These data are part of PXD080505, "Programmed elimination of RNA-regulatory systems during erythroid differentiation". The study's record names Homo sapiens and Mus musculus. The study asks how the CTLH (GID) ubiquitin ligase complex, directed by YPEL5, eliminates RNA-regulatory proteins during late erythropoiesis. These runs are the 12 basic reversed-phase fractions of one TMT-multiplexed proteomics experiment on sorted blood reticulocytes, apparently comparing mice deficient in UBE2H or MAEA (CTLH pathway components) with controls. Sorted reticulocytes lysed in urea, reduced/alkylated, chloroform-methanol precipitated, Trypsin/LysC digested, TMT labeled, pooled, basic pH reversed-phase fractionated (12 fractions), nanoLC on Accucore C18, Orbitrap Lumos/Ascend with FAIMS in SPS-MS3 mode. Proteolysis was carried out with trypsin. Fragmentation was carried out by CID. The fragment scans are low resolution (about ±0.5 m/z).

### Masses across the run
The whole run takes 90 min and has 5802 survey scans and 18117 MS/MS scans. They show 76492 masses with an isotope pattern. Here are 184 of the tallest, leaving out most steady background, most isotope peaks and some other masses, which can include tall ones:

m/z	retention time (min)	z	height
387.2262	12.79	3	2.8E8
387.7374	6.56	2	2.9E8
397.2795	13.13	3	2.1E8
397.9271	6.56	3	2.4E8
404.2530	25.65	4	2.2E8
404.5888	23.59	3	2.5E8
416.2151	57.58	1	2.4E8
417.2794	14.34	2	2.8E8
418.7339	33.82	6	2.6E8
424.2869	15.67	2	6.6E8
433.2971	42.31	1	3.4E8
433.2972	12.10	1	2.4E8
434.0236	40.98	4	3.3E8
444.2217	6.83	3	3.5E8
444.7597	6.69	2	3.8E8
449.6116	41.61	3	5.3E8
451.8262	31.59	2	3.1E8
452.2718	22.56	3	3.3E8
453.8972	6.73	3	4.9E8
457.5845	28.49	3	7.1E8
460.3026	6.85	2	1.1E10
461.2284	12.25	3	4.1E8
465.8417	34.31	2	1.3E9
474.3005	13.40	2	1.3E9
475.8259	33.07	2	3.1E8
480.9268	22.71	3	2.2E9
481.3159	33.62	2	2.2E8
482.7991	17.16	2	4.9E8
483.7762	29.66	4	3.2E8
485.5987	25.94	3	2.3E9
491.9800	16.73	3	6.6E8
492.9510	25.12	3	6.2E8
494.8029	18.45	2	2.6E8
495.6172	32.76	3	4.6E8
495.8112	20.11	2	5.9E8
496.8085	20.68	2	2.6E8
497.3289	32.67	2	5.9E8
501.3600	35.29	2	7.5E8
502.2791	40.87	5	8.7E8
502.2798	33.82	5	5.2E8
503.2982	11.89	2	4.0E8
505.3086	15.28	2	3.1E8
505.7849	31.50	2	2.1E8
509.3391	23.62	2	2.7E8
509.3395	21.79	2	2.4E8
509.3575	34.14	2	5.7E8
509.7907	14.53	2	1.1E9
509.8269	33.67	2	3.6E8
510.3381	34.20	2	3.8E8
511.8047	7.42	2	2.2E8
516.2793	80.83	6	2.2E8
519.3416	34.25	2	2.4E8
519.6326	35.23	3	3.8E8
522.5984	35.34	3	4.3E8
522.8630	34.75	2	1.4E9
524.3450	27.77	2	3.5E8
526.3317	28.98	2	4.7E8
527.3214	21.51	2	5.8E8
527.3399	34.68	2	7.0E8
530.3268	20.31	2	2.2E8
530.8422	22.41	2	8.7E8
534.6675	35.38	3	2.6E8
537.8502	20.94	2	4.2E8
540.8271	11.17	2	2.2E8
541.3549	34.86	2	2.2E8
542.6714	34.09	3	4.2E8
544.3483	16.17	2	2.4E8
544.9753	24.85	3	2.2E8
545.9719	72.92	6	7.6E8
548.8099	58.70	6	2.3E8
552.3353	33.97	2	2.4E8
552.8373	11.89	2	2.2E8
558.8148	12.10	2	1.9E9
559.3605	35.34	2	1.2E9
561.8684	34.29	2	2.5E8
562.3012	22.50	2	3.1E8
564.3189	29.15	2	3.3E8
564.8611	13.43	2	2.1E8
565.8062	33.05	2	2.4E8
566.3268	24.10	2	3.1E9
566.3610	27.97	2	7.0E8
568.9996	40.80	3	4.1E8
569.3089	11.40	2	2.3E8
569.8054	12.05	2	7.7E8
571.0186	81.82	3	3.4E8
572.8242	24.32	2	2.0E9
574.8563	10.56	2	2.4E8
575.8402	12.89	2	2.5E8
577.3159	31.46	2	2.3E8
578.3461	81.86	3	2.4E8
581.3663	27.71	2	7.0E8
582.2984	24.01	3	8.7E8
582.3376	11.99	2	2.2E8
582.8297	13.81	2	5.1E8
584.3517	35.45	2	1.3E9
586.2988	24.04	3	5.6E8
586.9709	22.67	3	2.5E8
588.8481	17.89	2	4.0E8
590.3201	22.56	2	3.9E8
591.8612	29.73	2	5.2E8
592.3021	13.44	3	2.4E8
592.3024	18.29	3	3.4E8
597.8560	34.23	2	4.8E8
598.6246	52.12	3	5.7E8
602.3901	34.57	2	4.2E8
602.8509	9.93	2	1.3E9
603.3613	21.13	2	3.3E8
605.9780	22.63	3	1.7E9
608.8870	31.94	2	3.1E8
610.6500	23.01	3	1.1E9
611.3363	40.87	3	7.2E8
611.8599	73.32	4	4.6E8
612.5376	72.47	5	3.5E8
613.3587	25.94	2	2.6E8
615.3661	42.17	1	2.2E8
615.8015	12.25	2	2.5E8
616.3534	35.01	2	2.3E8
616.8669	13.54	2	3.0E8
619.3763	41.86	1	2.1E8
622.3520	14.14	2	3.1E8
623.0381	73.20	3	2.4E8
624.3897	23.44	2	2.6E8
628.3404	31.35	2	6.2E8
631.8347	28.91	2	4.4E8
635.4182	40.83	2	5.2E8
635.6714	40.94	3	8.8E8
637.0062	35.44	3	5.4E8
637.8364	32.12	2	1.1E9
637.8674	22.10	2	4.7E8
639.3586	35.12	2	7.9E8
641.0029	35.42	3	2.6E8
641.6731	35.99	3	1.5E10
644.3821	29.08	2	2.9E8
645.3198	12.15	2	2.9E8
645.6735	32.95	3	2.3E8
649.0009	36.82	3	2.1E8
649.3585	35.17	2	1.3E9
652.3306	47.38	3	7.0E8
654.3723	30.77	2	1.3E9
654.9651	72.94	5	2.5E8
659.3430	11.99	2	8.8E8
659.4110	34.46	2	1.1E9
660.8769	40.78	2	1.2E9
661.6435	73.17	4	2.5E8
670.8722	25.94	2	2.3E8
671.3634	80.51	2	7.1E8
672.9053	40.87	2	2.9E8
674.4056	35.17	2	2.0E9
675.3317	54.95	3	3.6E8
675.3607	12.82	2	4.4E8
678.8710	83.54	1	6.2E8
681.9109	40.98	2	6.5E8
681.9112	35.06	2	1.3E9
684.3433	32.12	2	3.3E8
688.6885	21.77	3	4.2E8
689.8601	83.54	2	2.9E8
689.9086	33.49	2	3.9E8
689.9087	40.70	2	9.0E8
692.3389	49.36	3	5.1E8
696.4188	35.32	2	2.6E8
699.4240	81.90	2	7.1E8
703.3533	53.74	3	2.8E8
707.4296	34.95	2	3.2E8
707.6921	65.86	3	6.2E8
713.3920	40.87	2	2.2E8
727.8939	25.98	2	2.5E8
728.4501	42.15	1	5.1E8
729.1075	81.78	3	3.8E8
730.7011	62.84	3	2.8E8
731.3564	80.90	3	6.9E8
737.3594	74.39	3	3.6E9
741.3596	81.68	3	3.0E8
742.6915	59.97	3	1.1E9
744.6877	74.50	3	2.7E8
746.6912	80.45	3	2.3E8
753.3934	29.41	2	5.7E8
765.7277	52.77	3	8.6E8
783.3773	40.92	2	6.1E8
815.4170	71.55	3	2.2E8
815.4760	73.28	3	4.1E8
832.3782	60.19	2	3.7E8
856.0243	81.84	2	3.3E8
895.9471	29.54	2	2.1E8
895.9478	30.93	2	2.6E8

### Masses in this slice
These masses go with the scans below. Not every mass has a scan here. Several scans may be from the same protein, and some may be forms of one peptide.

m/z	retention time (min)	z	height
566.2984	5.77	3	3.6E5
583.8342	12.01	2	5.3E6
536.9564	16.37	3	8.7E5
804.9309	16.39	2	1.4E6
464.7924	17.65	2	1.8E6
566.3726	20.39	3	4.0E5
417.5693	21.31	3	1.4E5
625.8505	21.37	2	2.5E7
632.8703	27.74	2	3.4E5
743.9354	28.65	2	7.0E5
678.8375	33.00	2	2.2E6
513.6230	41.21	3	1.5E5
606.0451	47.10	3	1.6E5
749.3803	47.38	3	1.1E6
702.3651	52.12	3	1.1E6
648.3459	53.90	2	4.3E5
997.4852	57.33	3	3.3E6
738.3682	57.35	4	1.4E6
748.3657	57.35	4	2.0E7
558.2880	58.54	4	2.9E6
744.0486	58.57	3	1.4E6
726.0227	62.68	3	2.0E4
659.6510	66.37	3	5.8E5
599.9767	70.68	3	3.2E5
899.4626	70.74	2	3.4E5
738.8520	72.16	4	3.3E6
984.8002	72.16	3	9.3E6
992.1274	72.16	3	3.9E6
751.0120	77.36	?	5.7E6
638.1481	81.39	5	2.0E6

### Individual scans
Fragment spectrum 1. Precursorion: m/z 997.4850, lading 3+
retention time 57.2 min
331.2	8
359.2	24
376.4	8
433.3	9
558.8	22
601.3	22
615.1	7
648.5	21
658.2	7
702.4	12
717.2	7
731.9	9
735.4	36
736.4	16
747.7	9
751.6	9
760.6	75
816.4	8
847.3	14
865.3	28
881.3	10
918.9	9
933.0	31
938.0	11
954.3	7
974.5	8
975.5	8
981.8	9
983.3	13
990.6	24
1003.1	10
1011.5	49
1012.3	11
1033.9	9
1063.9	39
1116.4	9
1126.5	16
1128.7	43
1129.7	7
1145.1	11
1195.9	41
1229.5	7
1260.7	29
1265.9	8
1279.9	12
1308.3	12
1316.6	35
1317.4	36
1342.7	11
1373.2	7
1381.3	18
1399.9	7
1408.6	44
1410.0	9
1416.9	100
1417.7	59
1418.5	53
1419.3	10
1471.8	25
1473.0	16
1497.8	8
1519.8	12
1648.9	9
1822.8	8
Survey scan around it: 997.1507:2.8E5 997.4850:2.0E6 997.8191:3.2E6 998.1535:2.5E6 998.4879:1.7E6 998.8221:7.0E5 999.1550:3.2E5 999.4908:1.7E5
Peak assignments:
760.6,y13(2+)
1011.5,y8
1128.7,b17(2+)
1195.9,y20(2+)
1063.9,b16(2+) or y18(2+)
735.4,y6
1316.6,y22(2+)
933.0,b14(2+)
865.3,b5
1471.8,b10
359.2,b1
990.6,b15(2+)
558.8,b7(2+)
601.3,b3
648.5,y5
1473.0,b10 M+1
1126.5,y9
847.3,y7-NH3 or b5-H2O
1519.8,y13
1279.9,b21(2+)
702.4,b4
1308.3,b22(2+)
938.0,y16(2+)
1145.1,y19(2+)
1342.7,b9
881.3,y15(2+)
433.3,y2
1648.9,y14
731.9,y12(2+)
1116.4,b7
376.4,y1
331.2,a1
974.5,a6
615.1,b8(2+)
1229.5,b8
Suggested sequence: (+229.16)-EIETYHNLLEGGQEDFESSGAGK(+229.16) plus a sodium ion in place of a proton (+21.982 Da), site not determined, 90%

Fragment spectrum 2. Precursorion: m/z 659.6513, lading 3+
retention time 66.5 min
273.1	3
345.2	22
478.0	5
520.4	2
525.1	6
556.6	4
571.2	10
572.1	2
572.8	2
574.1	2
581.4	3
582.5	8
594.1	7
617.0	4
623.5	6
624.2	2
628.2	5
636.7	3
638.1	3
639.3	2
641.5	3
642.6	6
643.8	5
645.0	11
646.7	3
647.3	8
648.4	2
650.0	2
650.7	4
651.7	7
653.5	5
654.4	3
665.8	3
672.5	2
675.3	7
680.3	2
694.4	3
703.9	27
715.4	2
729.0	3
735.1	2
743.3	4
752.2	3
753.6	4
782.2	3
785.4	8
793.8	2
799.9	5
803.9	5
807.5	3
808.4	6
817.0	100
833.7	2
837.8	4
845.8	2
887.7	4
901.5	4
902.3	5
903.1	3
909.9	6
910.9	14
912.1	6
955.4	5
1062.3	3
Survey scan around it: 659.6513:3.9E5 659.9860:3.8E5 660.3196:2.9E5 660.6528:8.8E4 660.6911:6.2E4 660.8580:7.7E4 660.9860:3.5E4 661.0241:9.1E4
Peak assignments: none made
Suggested sequence: unidentified

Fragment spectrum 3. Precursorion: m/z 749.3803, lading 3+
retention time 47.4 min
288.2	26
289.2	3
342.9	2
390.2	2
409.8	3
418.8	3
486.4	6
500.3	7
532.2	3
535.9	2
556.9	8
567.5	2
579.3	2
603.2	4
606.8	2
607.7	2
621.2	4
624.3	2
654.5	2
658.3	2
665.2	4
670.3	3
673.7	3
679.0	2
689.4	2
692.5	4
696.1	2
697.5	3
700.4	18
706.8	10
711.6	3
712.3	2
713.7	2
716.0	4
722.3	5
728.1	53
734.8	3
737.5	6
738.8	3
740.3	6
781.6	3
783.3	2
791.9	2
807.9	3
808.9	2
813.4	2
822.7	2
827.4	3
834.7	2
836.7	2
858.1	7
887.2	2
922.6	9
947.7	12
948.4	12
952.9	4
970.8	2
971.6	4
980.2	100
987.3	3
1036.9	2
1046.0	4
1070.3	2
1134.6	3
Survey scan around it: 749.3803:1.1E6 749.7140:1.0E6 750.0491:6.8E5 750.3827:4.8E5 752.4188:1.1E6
Peak assignments:
980.2,b15(2+)
288.2,y2
922.6,b14(2+)
858.1,b13(2+)
740.3,y6
722.3,y6-H2O
603.2,y5
692.5,b4
987.3,y8
1134.6,y9
827.4,y7
532.2,y4
579.3,b3
Suggested sequence: (+229.16)-IHVLSGYLM(+15.99)C(+57.02)SHAEDLR, 99%

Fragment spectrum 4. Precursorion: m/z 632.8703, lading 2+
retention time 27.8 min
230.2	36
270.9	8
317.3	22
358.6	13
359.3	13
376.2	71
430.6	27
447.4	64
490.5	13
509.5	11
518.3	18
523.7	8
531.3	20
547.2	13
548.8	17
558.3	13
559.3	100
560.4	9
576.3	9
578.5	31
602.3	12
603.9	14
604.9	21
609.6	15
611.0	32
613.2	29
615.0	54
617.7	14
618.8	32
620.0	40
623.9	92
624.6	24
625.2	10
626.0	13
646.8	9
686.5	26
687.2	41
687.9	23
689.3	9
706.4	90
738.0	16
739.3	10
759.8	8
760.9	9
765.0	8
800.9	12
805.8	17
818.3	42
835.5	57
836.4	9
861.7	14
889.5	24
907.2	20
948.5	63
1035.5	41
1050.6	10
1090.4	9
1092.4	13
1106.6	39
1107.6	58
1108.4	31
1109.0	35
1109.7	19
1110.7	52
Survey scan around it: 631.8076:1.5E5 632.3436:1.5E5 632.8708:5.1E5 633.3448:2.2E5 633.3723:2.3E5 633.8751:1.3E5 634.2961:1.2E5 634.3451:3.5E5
Peak assignments:
559.3,b3
623.9,parent-H2O(2+)
706.4,y4
376.2,y1
447.4,y2
948.5,y6
835.5,y5
818.3,b5
687.2,b4
578.5,y3
889.5,b6
317.3,b1
531.3,a3
359.3,y1-NH3
836.4,y5 M+1
Suggested sequence: (+229.16)-SLEQMAK(+229.16), 99%

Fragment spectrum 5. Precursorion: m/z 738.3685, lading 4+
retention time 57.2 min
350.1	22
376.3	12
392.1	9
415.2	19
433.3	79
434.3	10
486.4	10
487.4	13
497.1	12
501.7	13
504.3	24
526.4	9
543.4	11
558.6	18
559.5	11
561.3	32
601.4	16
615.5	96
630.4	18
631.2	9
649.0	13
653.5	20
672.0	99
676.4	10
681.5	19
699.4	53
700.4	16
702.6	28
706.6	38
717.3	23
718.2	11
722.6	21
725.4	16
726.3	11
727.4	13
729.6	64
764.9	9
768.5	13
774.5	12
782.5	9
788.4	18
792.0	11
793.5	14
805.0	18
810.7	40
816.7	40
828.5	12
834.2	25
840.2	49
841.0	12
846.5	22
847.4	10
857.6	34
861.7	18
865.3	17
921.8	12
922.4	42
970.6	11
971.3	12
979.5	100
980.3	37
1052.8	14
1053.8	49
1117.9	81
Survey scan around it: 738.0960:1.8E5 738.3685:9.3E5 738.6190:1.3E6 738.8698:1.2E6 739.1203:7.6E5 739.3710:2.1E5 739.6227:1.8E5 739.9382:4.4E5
Relative to scan 1, this peptide measures about 39.99 Da lighter. Shared peaks include that scan's b3, b5, b8(2+), y1 and y2. Shifted by that mass, divided by the ion's charge: scan 1's y15(2+) to 861.7.
Peak assignments:
979.5,b15(2+)
672.0,b9(2+)
615.5,b8(2+)
1117.9,b17(2+)
433.3,y2
922.4,b14(2+)
857.6,b13(2+)
561.3,y4
504.3,y3
717.3,y6
846.5,y7
415.2,y2-H2O
630.4,y5
861.7,y15(2+)
805.0,y14(2+)
865.3,b5
601.4,b3
793.5,b12(2+)
828.5,y7-H2O
376.3,y1
718.2,y6 M+1
543.4,y4-H2O
434.3,y2 M+1
486.4,y3-H2O
764.9,b11(2+)
631.2,y5 M+1
Suggested sequence: (+229.16)-EIETYHNLLEGGQEDFESS(-18.01)GAGK(+229.16), 60%; (+229.16)-EIETYHNLLEGGQEDFES(-18.01)SGAGK(+229.16), 25%

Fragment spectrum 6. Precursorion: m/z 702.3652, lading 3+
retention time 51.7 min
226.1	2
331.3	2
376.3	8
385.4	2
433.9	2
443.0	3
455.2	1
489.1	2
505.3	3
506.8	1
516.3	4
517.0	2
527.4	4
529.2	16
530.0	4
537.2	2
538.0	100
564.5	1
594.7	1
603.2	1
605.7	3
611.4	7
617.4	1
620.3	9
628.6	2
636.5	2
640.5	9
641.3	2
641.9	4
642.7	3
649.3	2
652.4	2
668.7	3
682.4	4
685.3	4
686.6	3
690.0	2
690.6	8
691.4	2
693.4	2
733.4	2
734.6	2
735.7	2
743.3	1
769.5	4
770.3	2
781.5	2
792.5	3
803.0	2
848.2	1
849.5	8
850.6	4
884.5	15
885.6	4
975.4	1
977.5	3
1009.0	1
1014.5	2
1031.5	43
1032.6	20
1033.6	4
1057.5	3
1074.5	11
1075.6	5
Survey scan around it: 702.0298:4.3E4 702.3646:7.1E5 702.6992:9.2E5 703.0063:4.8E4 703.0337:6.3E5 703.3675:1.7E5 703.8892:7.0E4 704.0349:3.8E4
Peak assignments:
538.0,y7(2+)
1031.5,b7
1032.6,b7 M+1
529.2,y7-NH3(2+) or y7-H2O(2+)
884.5,b6
1074.5,y7
620.3,y3
640.5,b4
376.3,y1
849.5,y5
611.4,y8(2+)
1075.6,y7 M+1
850.6,y5 M+1
527.4,b3
769.5,b5
885.6,b6 M+1
516.3,b7(2+)
505.3,y2
1057.5,y7-NH3
977.5,y6
Suggested sequence: (+229.16)-TPVLEDFPQNDDEK(+229.16), 99%

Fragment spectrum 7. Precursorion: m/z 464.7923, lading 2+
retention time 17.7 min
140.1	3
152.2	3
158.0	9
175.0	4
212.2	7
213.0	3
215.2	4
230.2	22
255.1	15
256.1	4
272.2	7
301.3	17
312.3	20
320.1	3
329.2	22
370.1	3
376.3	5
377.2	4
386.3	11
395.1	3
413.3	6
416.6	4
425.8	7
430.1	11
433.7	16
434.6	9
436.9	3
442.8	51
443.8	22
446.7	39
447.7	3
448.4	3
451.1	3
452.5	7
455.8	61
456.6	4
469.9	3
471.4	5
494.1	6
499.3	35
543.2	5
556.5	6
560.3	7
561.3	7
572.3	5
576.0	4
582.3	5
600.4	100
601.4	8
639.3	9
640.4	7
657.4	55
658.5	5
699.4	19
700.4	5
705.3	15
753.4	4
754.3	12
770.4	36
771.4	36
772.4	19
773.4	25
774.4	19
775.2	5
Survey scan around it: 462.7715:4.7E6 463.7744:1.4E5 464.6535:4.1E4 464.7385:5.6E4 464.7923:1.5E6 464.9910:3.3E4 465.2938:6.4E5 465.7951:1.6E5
Peak assignments:
600.4,y6
455.8,parent-H2O(2+)
657.4,b5
499.3,b3
329.2,y3 or b1
301.3,a1
255.1,y2-NH3
754.3,b6
386.3,b2
158.0,y1-NH3
601.4,y6 M+1
471.4,a3
543.2,y5
658.5,b5 M+1
Suggested sequence: (+229.16)-VGLTGPR, 98%

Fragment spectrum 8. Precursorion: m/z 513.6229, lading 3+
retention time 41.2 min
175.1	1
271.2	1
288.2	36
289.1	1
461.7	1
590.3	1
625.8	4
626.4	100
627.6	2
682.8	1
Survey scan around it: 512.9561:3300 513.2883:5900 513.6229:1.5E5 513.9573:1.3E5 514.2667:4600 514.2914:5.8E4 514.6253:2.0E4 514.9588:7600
Peak assignments:
626.4,b8(2+)
288.2,y2
175.1,y1
Suggested sequence: (+229.16)-RMEYILTDIR, 90%

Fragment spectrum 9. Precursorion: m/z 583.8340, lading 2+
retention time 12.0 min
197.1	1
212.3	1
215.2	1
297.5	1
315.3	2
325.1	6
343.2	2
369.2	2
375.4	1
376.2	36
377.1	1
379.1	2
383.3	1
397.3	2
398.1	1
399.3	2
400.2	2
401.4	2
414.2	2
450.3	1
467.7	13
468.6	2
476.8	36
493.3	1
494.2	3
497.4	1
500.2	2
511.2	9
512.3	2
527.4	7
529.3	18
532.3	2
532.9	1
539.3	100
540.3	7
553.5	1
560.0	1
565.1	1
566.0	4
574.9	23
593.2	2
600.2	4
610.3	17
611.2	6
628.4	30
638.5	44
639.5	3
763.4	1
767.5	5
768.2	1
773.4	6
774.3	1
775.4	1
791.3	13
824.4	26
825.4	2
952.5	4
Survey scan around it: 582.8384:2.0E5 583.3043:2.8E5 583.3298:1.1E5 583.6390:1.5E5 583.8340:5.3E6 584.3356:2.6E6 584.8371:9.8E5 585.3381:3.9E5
Peak assignments:
539.3,y2
638.5,y3
376.2,y1
476.8,y6(2+)
628.4,b6
824.4,y5
574.9,parent-H2O(2+)
529.3,b5
610.3,b6-H2O
791.3,b7
511.2,b5-H2O
527.4,y7(2+)
540.3,y2 M+1
773.4,b7-H2O
325.1,b3-H2O
767.5,y4
952.5,y6
639.5,y3 M+1
343.2,b3
400.2,b4
825.4,y5 M+1
377.1,y1 M+1
Suggested sequence: LTQGEVYK(+229.16), 99%

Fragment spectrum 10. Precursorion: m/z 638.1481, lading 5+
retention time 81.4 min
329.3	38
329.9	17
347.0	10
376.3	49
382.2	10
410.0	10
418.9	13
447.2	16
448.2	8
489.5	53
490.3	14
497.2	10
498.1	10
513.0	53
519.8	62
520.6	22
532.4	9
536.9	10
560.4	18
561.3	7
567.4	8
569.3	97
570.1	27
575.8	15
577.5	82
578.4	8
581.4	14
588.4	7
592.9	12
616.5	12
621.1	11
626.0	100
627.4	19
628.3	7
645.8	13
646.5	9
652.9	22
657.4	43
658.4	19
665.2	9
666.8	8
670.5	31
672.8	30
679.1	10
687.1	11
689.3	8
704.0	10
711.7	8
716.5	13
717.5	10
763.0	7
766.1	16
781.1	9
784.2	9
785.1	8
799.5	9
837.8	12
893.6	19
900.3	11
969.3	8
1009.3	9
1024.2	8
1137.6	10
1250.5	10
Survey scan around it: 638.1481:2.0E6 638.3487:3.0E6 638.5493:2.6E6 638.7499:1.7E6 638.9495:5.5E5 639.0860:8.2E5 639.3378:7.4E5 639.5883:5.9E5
Peak assignments:
626.0,b9(2+)
569.3,b8(2+)
577.5,y9(2+)
519.8,y8(2+)
489.5,y2
513.0,b7(2+)
376.3,y1
657.4,y4
329.3,y4(2+)
670.5,y11(2+)
658.4,y4 M+1
893.6,b6
560.4,y3
490.3,y2 M+1
1137.6,b8
969.3,y17(2+)
561.3,y3 M+1
Suggested sequence: (+229.16)-TEFTQGMILPTVNGESVDPVGQPALK(+229.16), 99%

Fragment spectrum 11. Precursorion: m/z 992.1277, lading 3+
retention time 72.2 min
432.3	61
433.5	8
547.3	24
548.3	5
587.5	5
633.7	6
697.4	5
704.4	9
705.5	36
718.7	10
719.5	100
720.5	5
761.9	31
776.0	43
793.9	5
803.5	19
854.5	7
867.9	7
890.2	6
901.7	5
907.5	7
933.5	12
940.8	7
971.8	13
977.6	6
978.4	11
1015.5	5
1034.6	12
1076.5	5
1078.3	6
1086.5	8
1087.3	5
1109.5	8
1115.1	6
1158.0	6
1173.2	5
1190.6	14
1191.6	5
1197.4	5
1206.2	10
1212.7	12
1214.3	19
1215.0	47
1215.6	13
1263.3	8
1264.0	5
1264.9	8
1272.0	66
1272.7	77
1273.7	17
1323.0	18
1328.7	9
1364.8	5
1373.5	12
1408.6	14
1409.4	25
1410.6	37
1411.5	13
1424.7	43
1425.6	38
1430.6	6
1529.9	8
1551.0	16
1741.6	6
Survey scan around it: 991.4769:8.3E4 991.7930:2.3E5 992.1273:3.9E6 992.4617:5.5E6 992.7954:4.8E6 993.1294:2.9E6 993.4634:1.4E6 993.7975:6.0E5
Peak assignments: none made
Suggested sequence: unidentified

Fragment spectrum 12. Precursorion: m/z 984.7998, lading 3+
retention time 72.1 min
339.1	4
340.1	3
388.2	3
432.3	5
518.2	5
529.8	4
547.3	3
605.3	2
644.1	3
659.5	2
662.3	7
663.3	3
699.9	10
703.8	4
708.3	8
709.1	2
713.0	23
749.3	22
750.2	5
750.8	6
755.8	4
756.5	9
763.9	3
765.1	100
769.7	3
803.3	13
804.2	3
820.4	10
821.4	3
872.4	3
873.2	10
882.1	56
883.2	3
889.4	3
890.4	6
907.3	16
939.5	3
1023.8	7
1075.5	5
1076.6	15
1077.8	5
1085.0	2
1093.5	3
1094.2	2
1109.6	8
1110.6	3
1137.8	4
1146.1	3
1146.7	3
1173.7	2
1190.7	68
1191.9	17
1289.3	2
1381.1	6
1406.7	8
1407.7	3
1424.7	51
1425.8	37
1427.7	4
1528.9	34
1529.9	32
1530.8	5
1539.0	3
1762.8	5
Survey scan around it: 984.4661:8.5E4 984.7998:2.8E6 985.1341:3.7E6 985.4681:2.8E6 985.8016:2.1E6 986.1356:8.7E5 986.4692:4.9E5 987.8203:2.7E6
Peak assignments:
765.1,b11(2+)
1190.7,b8
882.1,y17(2+)
1424.7,y14
1425.8,y14 M+1
1528.9,b11
1529.9,b11 M+1
713.0,y14(2+)
749.3,y7
1191.9,b8 M+1
907.3,y9
1076.6,b7
803.3,b5 or y8-NH3
820.4,y8
708.3,b10(2+)
1109.6,y11
662.3,y6
432.3,y4
1075.5,y20(2+)
1762.8,y17
750.2,y7 M+1
769.7,y15(2+)
872.4,b6-H2O
1110.6,y11 M+1
1093.5,b18-H2O(2+)
547.3,y5
889.4,y9-H2O
663.3,y6 M+1
821.4,y8 M+1
1146.1,b19(2+)
Suggested sequence: (+229.16)-TVNC(+57.02)VSWNPQIPSMMASASDDGTVR, 99%

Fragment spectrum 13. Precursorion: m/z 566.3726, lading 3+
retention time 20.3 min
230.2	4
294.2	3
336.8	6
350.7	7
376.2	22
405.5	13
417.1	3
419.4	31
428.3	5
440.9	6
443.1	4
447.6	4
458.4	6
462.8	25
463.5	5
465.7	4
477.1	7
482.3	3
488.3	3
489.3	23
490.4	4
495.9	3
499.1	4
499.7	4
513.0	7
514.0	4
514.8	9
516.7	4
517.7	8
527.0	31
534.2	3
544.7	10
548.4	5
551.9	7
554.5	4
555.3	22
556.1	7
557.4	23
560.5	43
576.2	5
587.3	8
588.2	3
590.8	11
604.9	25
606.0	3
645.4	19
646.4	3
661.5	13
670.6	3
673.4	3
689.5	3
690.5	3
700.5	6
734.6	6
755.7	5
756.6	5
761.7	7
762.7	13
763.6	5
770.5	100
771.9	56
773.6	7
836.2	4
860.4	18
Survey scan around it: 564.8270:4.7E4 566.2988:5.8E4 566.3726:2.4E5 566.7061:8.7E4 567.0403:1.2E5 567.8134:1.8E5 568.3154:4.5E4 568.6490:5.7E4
Peak assignments:
560.5,parent-H2O(3+)
419.4,b3(2+)
527.0,b5(2+)
604.9,b7(2+)
462.8,b4(2+)
489.3,y2
555.3,b6(2+)
376.2,y1
645.4,y4
860.4,y6
661.5,b8(2+)
587.3,b1
700.5,b2
490.4,y2 M+1
588.2,b1 M+1
646.4,y4 M+1
Suggested sequence: (+229.16)-K(+229.16)LHSQGVLK(+229.16), 99%

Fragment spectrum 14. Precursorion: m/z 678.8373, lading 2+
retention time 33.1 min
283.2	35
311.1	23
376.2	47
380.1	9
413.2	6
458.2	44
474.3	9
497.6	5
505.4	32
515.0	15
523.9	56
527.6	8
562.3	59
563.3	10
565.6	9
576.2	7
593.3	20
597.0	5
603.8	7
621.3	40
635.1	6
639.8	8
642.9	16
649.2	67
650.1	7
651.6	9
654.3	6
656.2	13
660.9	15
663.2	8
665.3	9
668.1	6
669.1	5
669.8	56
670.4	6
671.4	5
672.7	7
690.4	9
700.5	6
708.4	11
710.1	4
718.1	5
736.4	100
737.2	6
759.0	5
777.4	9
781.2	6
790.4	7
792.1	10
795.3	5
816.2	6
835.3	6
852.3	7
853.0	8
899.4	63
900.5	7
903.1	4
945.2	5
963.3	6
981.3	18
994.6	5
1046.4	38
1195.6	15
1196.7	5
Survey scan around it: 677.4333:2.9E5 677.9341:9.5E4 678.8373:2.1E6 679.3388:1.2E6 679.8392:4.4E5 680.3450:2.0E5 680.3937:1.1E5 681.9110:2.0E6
Peak assignments:
736.4,y5
649.2,y4
899.4,y6
562.3,y3
523.9,y7(2+)
669.8,parent-H2O(2+)
376.2,y1
458.2,b3
621.3,b4
1046.4,y7
283.2,a2
505.4,y2
311.1,b2
593.3,a4
981.3,b8
515.0,y7-H2O(2+)
708.4,b5
563.3,y3 M+1
690.4,b5-H2O
777.4,b6-H2O
650.1,y4 M+1
900.5,y6 M+1
852.3,b7
963.3,b8-H2O
737.2,y5 M+1
795.3,b6
Suggested sequence: YFFYSSGEK(+229.16), 99%

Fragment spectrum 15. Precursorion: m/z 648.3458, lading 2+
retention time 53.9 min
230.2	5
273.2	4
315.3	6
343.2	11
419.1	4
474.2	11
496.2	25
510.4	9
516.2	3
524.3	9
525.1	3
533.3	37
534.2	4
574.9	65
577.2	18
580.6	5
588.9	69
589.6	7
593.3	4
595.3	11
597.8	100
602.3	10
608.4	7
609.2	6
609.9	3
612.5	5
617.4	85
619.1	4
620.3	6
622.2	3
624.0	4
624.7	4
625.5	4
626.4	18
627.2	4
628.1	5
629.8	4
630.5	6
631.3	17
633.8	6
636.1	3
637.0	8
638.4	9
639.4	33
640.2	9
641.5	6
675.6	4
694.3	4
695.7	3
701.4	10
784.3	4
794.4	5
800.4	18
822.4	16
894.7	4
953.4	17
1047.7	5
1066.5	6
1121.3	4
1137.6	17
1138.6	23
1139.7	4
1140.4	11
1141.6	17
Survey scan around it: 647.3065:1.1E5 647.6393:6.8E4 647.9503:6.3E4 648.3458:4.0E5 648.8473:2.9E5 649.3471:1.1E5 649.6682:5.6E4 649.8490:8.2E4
Peak assignments:
639.4,parent-H2O(2+)
496.2,y4
800.4,b5
577.2,y5-H2O
953.4,y8
822.4,y7
343.2,b1
474.2,b2
595.3,y5
701.4,b4
602.3,b3
315.3,a1
694.3,y6
Suggested sequence: (+229.16)-LMQVVPQET, carrying a sodium ion in place of a proton (+21.982 Da) at an undetermined site, 90%

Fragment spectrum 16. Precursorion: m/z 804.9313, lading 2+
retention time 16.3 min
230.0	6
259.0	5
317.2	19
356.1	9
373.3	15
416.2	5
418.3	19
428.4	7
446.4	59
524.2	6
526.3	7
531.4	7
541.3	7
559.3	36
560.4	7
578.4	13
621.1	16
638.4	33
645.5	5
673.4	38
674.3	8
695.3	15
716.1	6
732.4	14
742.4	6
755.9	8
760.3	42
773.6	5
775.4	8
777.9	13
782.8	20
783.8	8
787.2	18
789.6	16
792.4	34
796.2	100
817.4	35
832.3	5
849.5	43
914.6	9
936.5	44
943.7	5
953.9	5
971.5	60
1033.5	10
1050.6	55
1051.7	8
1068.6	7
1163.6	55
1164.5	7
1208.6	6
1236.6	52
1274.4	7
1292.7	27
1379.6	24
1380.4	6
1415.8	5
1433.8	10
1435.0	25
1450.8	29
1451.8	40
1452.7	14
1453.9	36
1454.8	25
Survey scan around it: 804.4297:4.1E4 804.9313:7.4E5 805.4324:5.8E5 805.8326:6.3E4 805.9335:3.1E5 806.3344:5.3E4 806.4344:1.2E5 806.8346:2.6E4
Peak assignments:
796.2,parent-H2O(2+)
971.5,b8
446.4,b2
1163.6,y12
1050.6,y11
1236.6,b11
936.5,y10
849.5,y9
760.3,b5
673.4,b4
559.3,b3
817.4,b6
792.4,y8
638.4,y6
1292.7,y13
317.2,b1
418.3,a2
695.3,y7
373.3,y3
732.4,a5
1033.5,y11-NH3
914.6,b7
775.4,y8-NH3
674.3,b4 M+1
1051.7,y11 M+1
531.4,a3
1164.5,y12 M+1
428.4,b2-H2O
560.4,b3 M+1
1068.6,b9
742.4,b5-H2O
524.2,y5-NH3
1208.6,a11
645.5,a4
Suggested sequence: (+229.16)-SELNSGPGPPAPTR, 99%

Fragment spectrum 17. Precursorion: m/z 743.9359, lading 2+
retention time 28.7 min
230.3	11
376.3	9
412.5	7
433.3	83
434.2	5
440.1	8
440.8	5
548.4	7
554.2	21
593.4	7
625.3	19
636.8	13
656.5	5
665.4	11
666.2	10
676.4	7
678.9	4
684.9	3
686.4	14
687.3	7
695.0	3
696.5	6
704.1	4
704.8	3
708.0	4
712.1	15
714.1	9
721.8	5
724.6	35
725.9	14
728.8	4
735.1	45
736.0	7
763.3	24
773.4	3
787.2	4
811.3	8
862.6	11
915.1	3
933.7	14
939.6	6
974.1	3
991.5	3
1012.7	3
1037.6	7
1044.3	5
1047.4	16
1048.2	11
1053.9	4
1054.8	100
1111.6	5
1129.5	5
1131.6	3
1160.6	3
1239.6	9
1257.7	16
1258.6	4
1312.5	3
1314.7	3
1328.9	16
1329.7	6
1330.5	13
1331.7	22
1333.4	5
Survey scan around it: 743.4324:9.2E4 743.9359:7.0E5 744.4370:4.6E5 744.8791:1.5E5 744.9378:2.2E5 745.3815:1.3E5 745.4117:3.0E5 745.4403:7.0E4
Peak assignments:
1054.8,b8
433.3,y2
735.1,parent-H2O(2+)
724.6,b5
763.3,y5
554.2,b3
625.3,b4
1047.4,y8
933.7,y7
862.6,y6
376.3,y1
440.1,b2
1037.6,b8-NH3
412.5,a2
676.4,y4
548.4,y3
939.6,b7
696.5,a5
434.2,y2 M+1
1111.6,b9
1160.6,y9
Suggested sequence: (+229.16)-PLNAVSQDGK(+229.16), 99%

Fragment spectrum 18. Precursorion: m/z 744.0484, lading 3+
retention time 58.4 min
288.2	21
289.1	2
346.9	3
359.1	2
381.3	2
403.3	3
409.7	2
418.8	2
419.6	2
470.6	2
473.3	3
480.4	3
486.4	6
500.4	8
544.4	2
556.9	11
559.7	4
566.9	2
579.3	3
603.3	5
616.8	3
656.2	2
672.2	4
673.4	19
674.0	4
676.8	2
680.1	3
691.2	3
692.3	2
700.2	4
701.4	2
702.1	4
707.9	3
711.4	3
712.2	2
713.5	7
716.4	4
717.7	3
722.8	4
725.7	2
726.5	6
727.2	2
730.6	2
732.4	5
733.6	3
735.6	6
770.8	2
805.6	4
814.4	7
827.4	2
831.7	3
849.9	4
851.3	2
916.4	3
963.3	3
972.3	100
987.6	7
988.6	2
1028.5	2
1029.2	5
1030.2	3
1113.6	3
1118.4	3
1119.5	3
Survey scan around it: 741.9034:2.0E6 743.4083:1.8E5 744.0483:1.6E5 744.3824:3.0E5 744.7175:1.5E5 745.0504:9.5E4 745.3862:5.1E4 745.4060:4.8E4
Relative to scan 3, this peptide measures about 16.00 Da lighter. Shared peaks include that scan's b3, y2, y5, y7 and y8. Moved by the same mass, divided by the ion's charge: that scan's b15(2+) to 972.3, y9 to 1118.4.
Peak assignments:
972.3,b15(2+)
288.2,y2
556.9,b8(2+)
500.4,b7(2+)
814.4,b12(2+)
987.6,y8
726.5,y12(2+)
603.3,y5
559.7,y9(2+)
579.3,b3
1118.4,y9
403.3,y3
480.4,b2
827.4,y7
988.6,y8 M+1
Suggested sequence: (+229.16)-IHVLSGYLMC(+57.02)SHAEDLR, 99%

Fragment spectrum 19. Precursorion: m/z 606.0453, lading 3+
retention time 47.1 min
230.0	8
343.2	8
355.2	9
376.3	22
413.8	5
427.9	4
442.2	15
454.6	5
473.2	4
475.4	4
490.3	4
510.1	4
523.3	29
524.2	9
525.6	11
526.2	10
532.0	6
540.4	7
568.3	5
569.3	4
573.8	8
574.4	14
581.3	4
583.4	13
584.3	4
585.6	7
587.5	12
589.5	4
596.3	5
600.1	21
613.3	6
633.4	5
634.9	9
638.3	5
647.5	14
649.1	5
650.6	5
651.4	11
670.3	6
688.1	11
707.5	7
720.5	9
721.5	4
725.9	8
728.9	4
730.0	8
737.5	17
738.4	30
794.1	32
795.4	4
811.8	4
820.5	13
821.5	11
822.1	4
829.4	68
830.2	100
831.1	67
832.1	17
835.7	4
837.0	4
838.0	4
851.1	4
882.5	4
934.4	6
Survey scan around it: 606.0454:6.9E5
Peak assignments: none made
Suggested sequence: no reliable match

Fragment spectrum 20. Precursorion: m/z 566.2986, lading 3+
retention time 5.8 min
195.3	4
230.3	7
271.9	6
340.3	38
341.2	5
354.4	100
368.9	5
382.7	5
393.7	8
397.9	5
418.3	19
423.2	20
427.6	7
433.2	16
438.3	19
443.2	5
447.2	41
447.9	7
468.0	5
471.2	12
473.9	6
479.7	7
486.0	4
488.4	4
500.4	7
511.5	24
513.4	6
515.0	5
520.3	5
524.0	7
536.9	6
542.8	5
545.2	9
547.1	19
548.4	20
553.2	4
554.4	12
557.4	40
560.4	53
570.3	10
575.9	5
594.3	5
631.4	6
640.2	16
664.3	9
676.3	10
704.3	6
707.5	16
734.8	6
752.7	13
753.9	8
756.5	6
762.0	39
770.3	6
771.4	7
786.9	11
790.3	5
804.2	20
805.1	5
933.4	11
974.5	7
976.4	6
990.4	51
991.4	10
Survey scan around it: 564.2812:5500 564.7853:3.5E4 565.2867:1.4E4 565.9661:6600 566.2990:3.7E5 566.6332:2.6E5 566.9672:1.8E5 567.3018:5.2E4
Peak assignments:
354.4,b4(2+)
560.4,parent-H2O(3+)
990.4,y8
447.2,b6(2+)
762.0,b11(2+)
511.5,b7(2+)
804.2,y6
547.1,y4
418.3,y3
438.3,b6-H2O(2+)
640.2,b9(2+)
707.5,b4
471.2,b2
933.4,y7
570.3,b3
991.4,y8 M+1
676.3,y5
704.3,b10(2+)
805.1,y6 M+1
575.9,b8(2+)
Suggested sequence: (+229.16)-KLVHGEQEEQDR, 85%; K(+229.16)LVHGEQEEQDR, 10%

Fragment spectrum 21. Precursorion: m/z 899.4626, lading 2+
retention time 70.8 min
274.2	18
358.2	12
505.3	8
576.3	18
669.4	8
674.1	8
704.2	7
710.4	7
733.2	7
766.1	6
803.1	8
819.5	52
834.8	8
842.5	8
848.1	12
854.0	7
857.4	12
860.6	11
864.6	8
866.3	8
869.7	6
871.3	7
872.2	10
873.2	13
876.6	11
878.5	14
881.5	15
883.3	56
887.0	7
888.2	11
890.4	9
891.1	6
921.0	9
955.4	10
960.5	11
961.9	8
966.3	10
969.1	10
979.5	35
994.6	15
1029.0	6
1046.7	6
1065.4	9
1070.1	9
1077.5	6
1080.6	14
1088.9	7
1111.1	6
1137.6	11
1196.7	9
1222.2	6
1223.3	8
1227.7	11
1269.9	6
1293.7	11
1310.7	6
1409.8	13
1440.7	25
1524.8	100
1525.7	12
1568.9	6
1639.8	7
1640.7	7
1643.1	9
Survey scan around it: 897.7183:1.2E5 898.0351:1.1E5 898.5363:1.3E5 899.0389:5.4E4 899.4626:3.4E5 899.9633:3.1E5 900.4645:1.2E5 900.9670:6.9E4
Peak assignments:
1524.8,b11
819.5,b5
979.5,y8
1440.7,y12
274.2,y2
576.3,b3
1409.8,b10
358.2,b1
1525.7,b11 M+1
1293.7,y11
890.4,parent-H2O(2+)
1196.7,b8
505.3,b2
1077.5,y9-NH3
1310.7,b9
Suggested sequence: (+229.16)-QFAQDFVMNVDVR, 99%

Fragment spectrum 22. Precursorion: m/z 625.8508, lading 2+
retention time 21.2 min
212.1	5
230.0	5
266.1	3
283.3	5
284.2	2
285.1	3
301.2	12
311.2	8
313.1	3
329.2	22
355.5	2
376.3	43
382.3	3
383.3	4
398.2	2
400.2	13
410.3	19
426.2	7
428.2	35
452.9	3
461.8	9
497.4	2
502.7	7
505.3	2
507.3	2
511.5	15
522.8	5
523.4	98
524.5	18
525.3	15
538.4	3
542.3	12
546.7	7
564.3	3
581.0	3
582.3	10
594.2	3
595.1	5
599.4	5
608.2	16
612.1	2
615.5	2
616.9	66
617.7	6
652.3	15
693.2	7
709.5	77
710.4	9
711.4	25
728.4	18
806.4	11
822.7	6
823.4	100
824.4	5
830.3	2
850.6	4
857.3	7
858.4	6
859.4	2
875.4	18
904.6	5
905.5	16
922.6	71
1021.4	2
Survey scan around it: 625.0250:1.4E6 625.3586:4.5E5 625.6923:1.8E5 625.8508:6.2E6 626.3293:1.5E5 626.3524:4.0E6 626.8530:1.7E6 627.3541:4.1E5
Peak assignments:
823.4,y5
523.4,y2
709.5,y4
922.6,y6
616.9,parent-H2O(2+)
376.3,y1
428.2,b5
711.4,b8-NH3
329.2,b4
410.3,b5-H2O
875.4,b9
524.5,y2 M+1
728.4,b8
905.5,y6-NH3
652.3,y3
511.5,y7(2+)
301.2,a4
542.3,b6
806.4,y5-NH3
582.3,b7-NH3
461.8,y6(2+)
710.4,y4 M+1
311.2,b4-H2O
857.3,b9-H2O
230.0,b3
212.1,b3-H2O
599.4,b7
824.4,y5 M+1
904.6,y6-H2O
505.3,y2-H2O
Suggested sequence: GTAVVNGEFK(+229.16), 99%

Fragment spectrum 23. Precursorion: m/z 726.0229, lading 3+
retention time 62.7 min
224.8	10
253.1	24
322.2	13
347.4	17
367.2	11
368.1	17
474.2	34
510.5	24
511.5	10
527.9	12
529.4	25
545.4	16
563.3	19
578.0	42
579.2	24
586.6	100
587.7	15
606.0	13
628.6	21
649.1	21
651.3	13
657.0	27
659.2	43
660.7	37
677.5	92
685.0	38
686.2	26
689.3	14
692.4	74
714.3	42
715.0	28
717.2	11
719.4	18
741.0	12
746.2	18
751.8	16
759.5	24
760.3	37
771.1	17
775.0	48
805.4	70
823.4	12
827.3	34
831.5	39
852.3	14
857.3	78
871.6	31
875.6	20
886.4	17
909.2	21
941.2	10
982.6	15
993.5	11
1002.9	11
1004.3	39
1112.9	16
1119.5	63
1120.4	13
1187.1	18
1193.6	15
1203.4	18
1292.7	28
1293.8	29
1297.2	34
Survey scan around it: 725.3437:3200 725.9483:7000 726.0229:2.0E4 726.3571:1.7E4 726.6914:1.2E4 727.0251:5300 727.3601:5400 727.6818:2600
Peak assignments:
586.6,b8(2+)
857.3,y8
692.4,b4
805.4,b5
1119.5,y10
1004.3,y9
760.3,b11(2+)
660.7,b9(2+)
474.2,y4
529.4,b7(2+)
563.3,b3
545.4,y5
852.3,b13(2+)
1120.4,y10 M+1
651.3,b9-H2O(2+)
Suggested sequence: (+229.16)-SMDELN(+0.98)HDFQALALEGR, 98%

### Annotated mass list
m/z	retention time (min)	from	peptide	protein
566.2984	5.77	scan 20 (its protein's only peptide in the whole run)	(+229.16)-KLVHGEQEEQDR (site uncertain)	Ahsp (rests on one peptide)
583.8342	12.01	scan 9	LTQGEVYK(+229.16)	Fasn
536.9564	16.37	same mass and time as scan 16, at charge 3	(+229.16)-SELNSGPGPPAPTR	Atg2a
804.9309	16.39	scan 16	(+229.16)-SELNSGPGPPAPTR	Atg2a
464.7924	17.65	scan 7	(+229.16)-VGLTGPR	Atg2a
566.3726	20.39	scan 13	(+229.16)-K(+229.16)LHSQGVLK(+229.16)	Tubgcp3
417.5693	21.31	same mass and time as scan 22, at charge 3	GTAVVNGEFK(+229.16)	Prdx3
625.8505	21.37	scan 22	GTAVVNGEFK(+229.16)	Prdx3
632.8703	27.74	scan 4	(+229.16)-SLEQMAK(+229.16)	Hadhb
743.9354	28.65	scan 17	(+229.16)-PLNAVSQDGK(+229.16)	Ybx3
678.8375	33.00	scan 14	YFFYSSGEK(+229.16)	Gsk3a (or a close relative)
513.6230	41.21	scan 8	(+229.16)-RMEYILTDIR	Tubgcp3
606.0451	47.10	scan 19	no label	-
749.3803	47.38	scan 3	(+229.16)-IHVLSGYLM(+15.99)C(+57.02)SHAEDLR	Wdr26
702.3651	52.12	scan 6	(+229.16)-TPVLEDFPQNDDEK(+229.16)	Ncaph
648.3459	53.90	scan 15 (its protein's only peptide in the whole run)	(+229.16)-LMQVVPQET with a sodium ion in place of a proton (+21.982 Da); the site is not settled	Slc7a5 (rests on one peptide)
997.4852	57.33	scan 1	(+229.16)-EIETYHNLLEGGQEDFESSGAGK(+229.16) with a sodium ion in place of a proton (+21.982 Da); the site is not settled	KRT9 of Homo sapiens (or a close relative), a contaminant
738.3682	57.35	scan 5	(+229.16)-EIETYHNLLEGGQEDFESS(-18.01)GAGK(+229.16) (site uncertain)	KRT9 of Homo sapiens (or a close relative), a contaminant
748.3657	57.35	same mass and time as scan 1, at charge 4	(+229.16)-EIETYHNLLEGGQEDFESSGAGK(+229.16), carrying a sodium ion in place of a proton (+21.982 Da) at an undetermined site	KRT9 of Homo sapiens (or a close relative), a contaminant
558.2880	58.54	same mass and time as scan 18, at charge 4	(+229.16)-IHVLSGYLMC(+57.02)SHAEDLR	Wdr26
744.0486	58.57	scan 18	(+229.16)-IHVLSGYLMC(+57.02)SHAEDLR	Wdr26
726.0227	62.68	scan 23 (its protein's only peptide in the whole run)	(+229.16)-SMDELN(+0.98)HDFQALALEGR	Pum1 (rests on one peptide)
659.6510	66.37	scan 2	no label	-
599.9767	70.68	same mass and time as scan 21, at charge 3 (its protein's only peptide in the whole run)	(+229.16)-QFAQDFVMNVDVR	Prmt3 (rests on one peptide)
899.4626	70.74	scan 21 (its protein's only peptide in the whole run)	(+229.16)-QFAQDFVMNVDVR	Prmt3 (rests on one peptide)
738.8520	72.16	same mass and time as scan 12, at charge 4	(+229.16)-TVNC(+57.02)VSWNPQIPSMMASASDDGTVR	Wdr26
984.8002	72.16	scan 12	(+229.16)-TVNC(+57.02)VSWNPQIPSMMASASDDGTVR	Wdr26
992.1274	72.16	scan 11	no label	-
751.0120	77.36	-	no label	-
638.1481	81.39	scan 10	(+229.16)-TEFTQGMILPTVNGESVDPVGQPALK(+229.16)	Ahsa1

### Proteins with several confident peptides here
- Scans 3, 12 and 18: 2 peptides of WD repeat-containing protein 26 (Wdr26, Q8C6G8). These scans cover residues 230-246 and 595-619 of its 641 residues.
- Scans 7 and 16: 2 peptides of Autophagy-related protein 2 homolog A (Atg2a, Q6P4T0). These scans cover residues 679-692 and 1425-1431 of its 1914 residues.
- Scans 8 and 13: 2 peptides of Gamma-tubulin complex component 3 (Tubgcp3, P58854). These scans cover residues 80-88 and 670-679 of its 905 residues.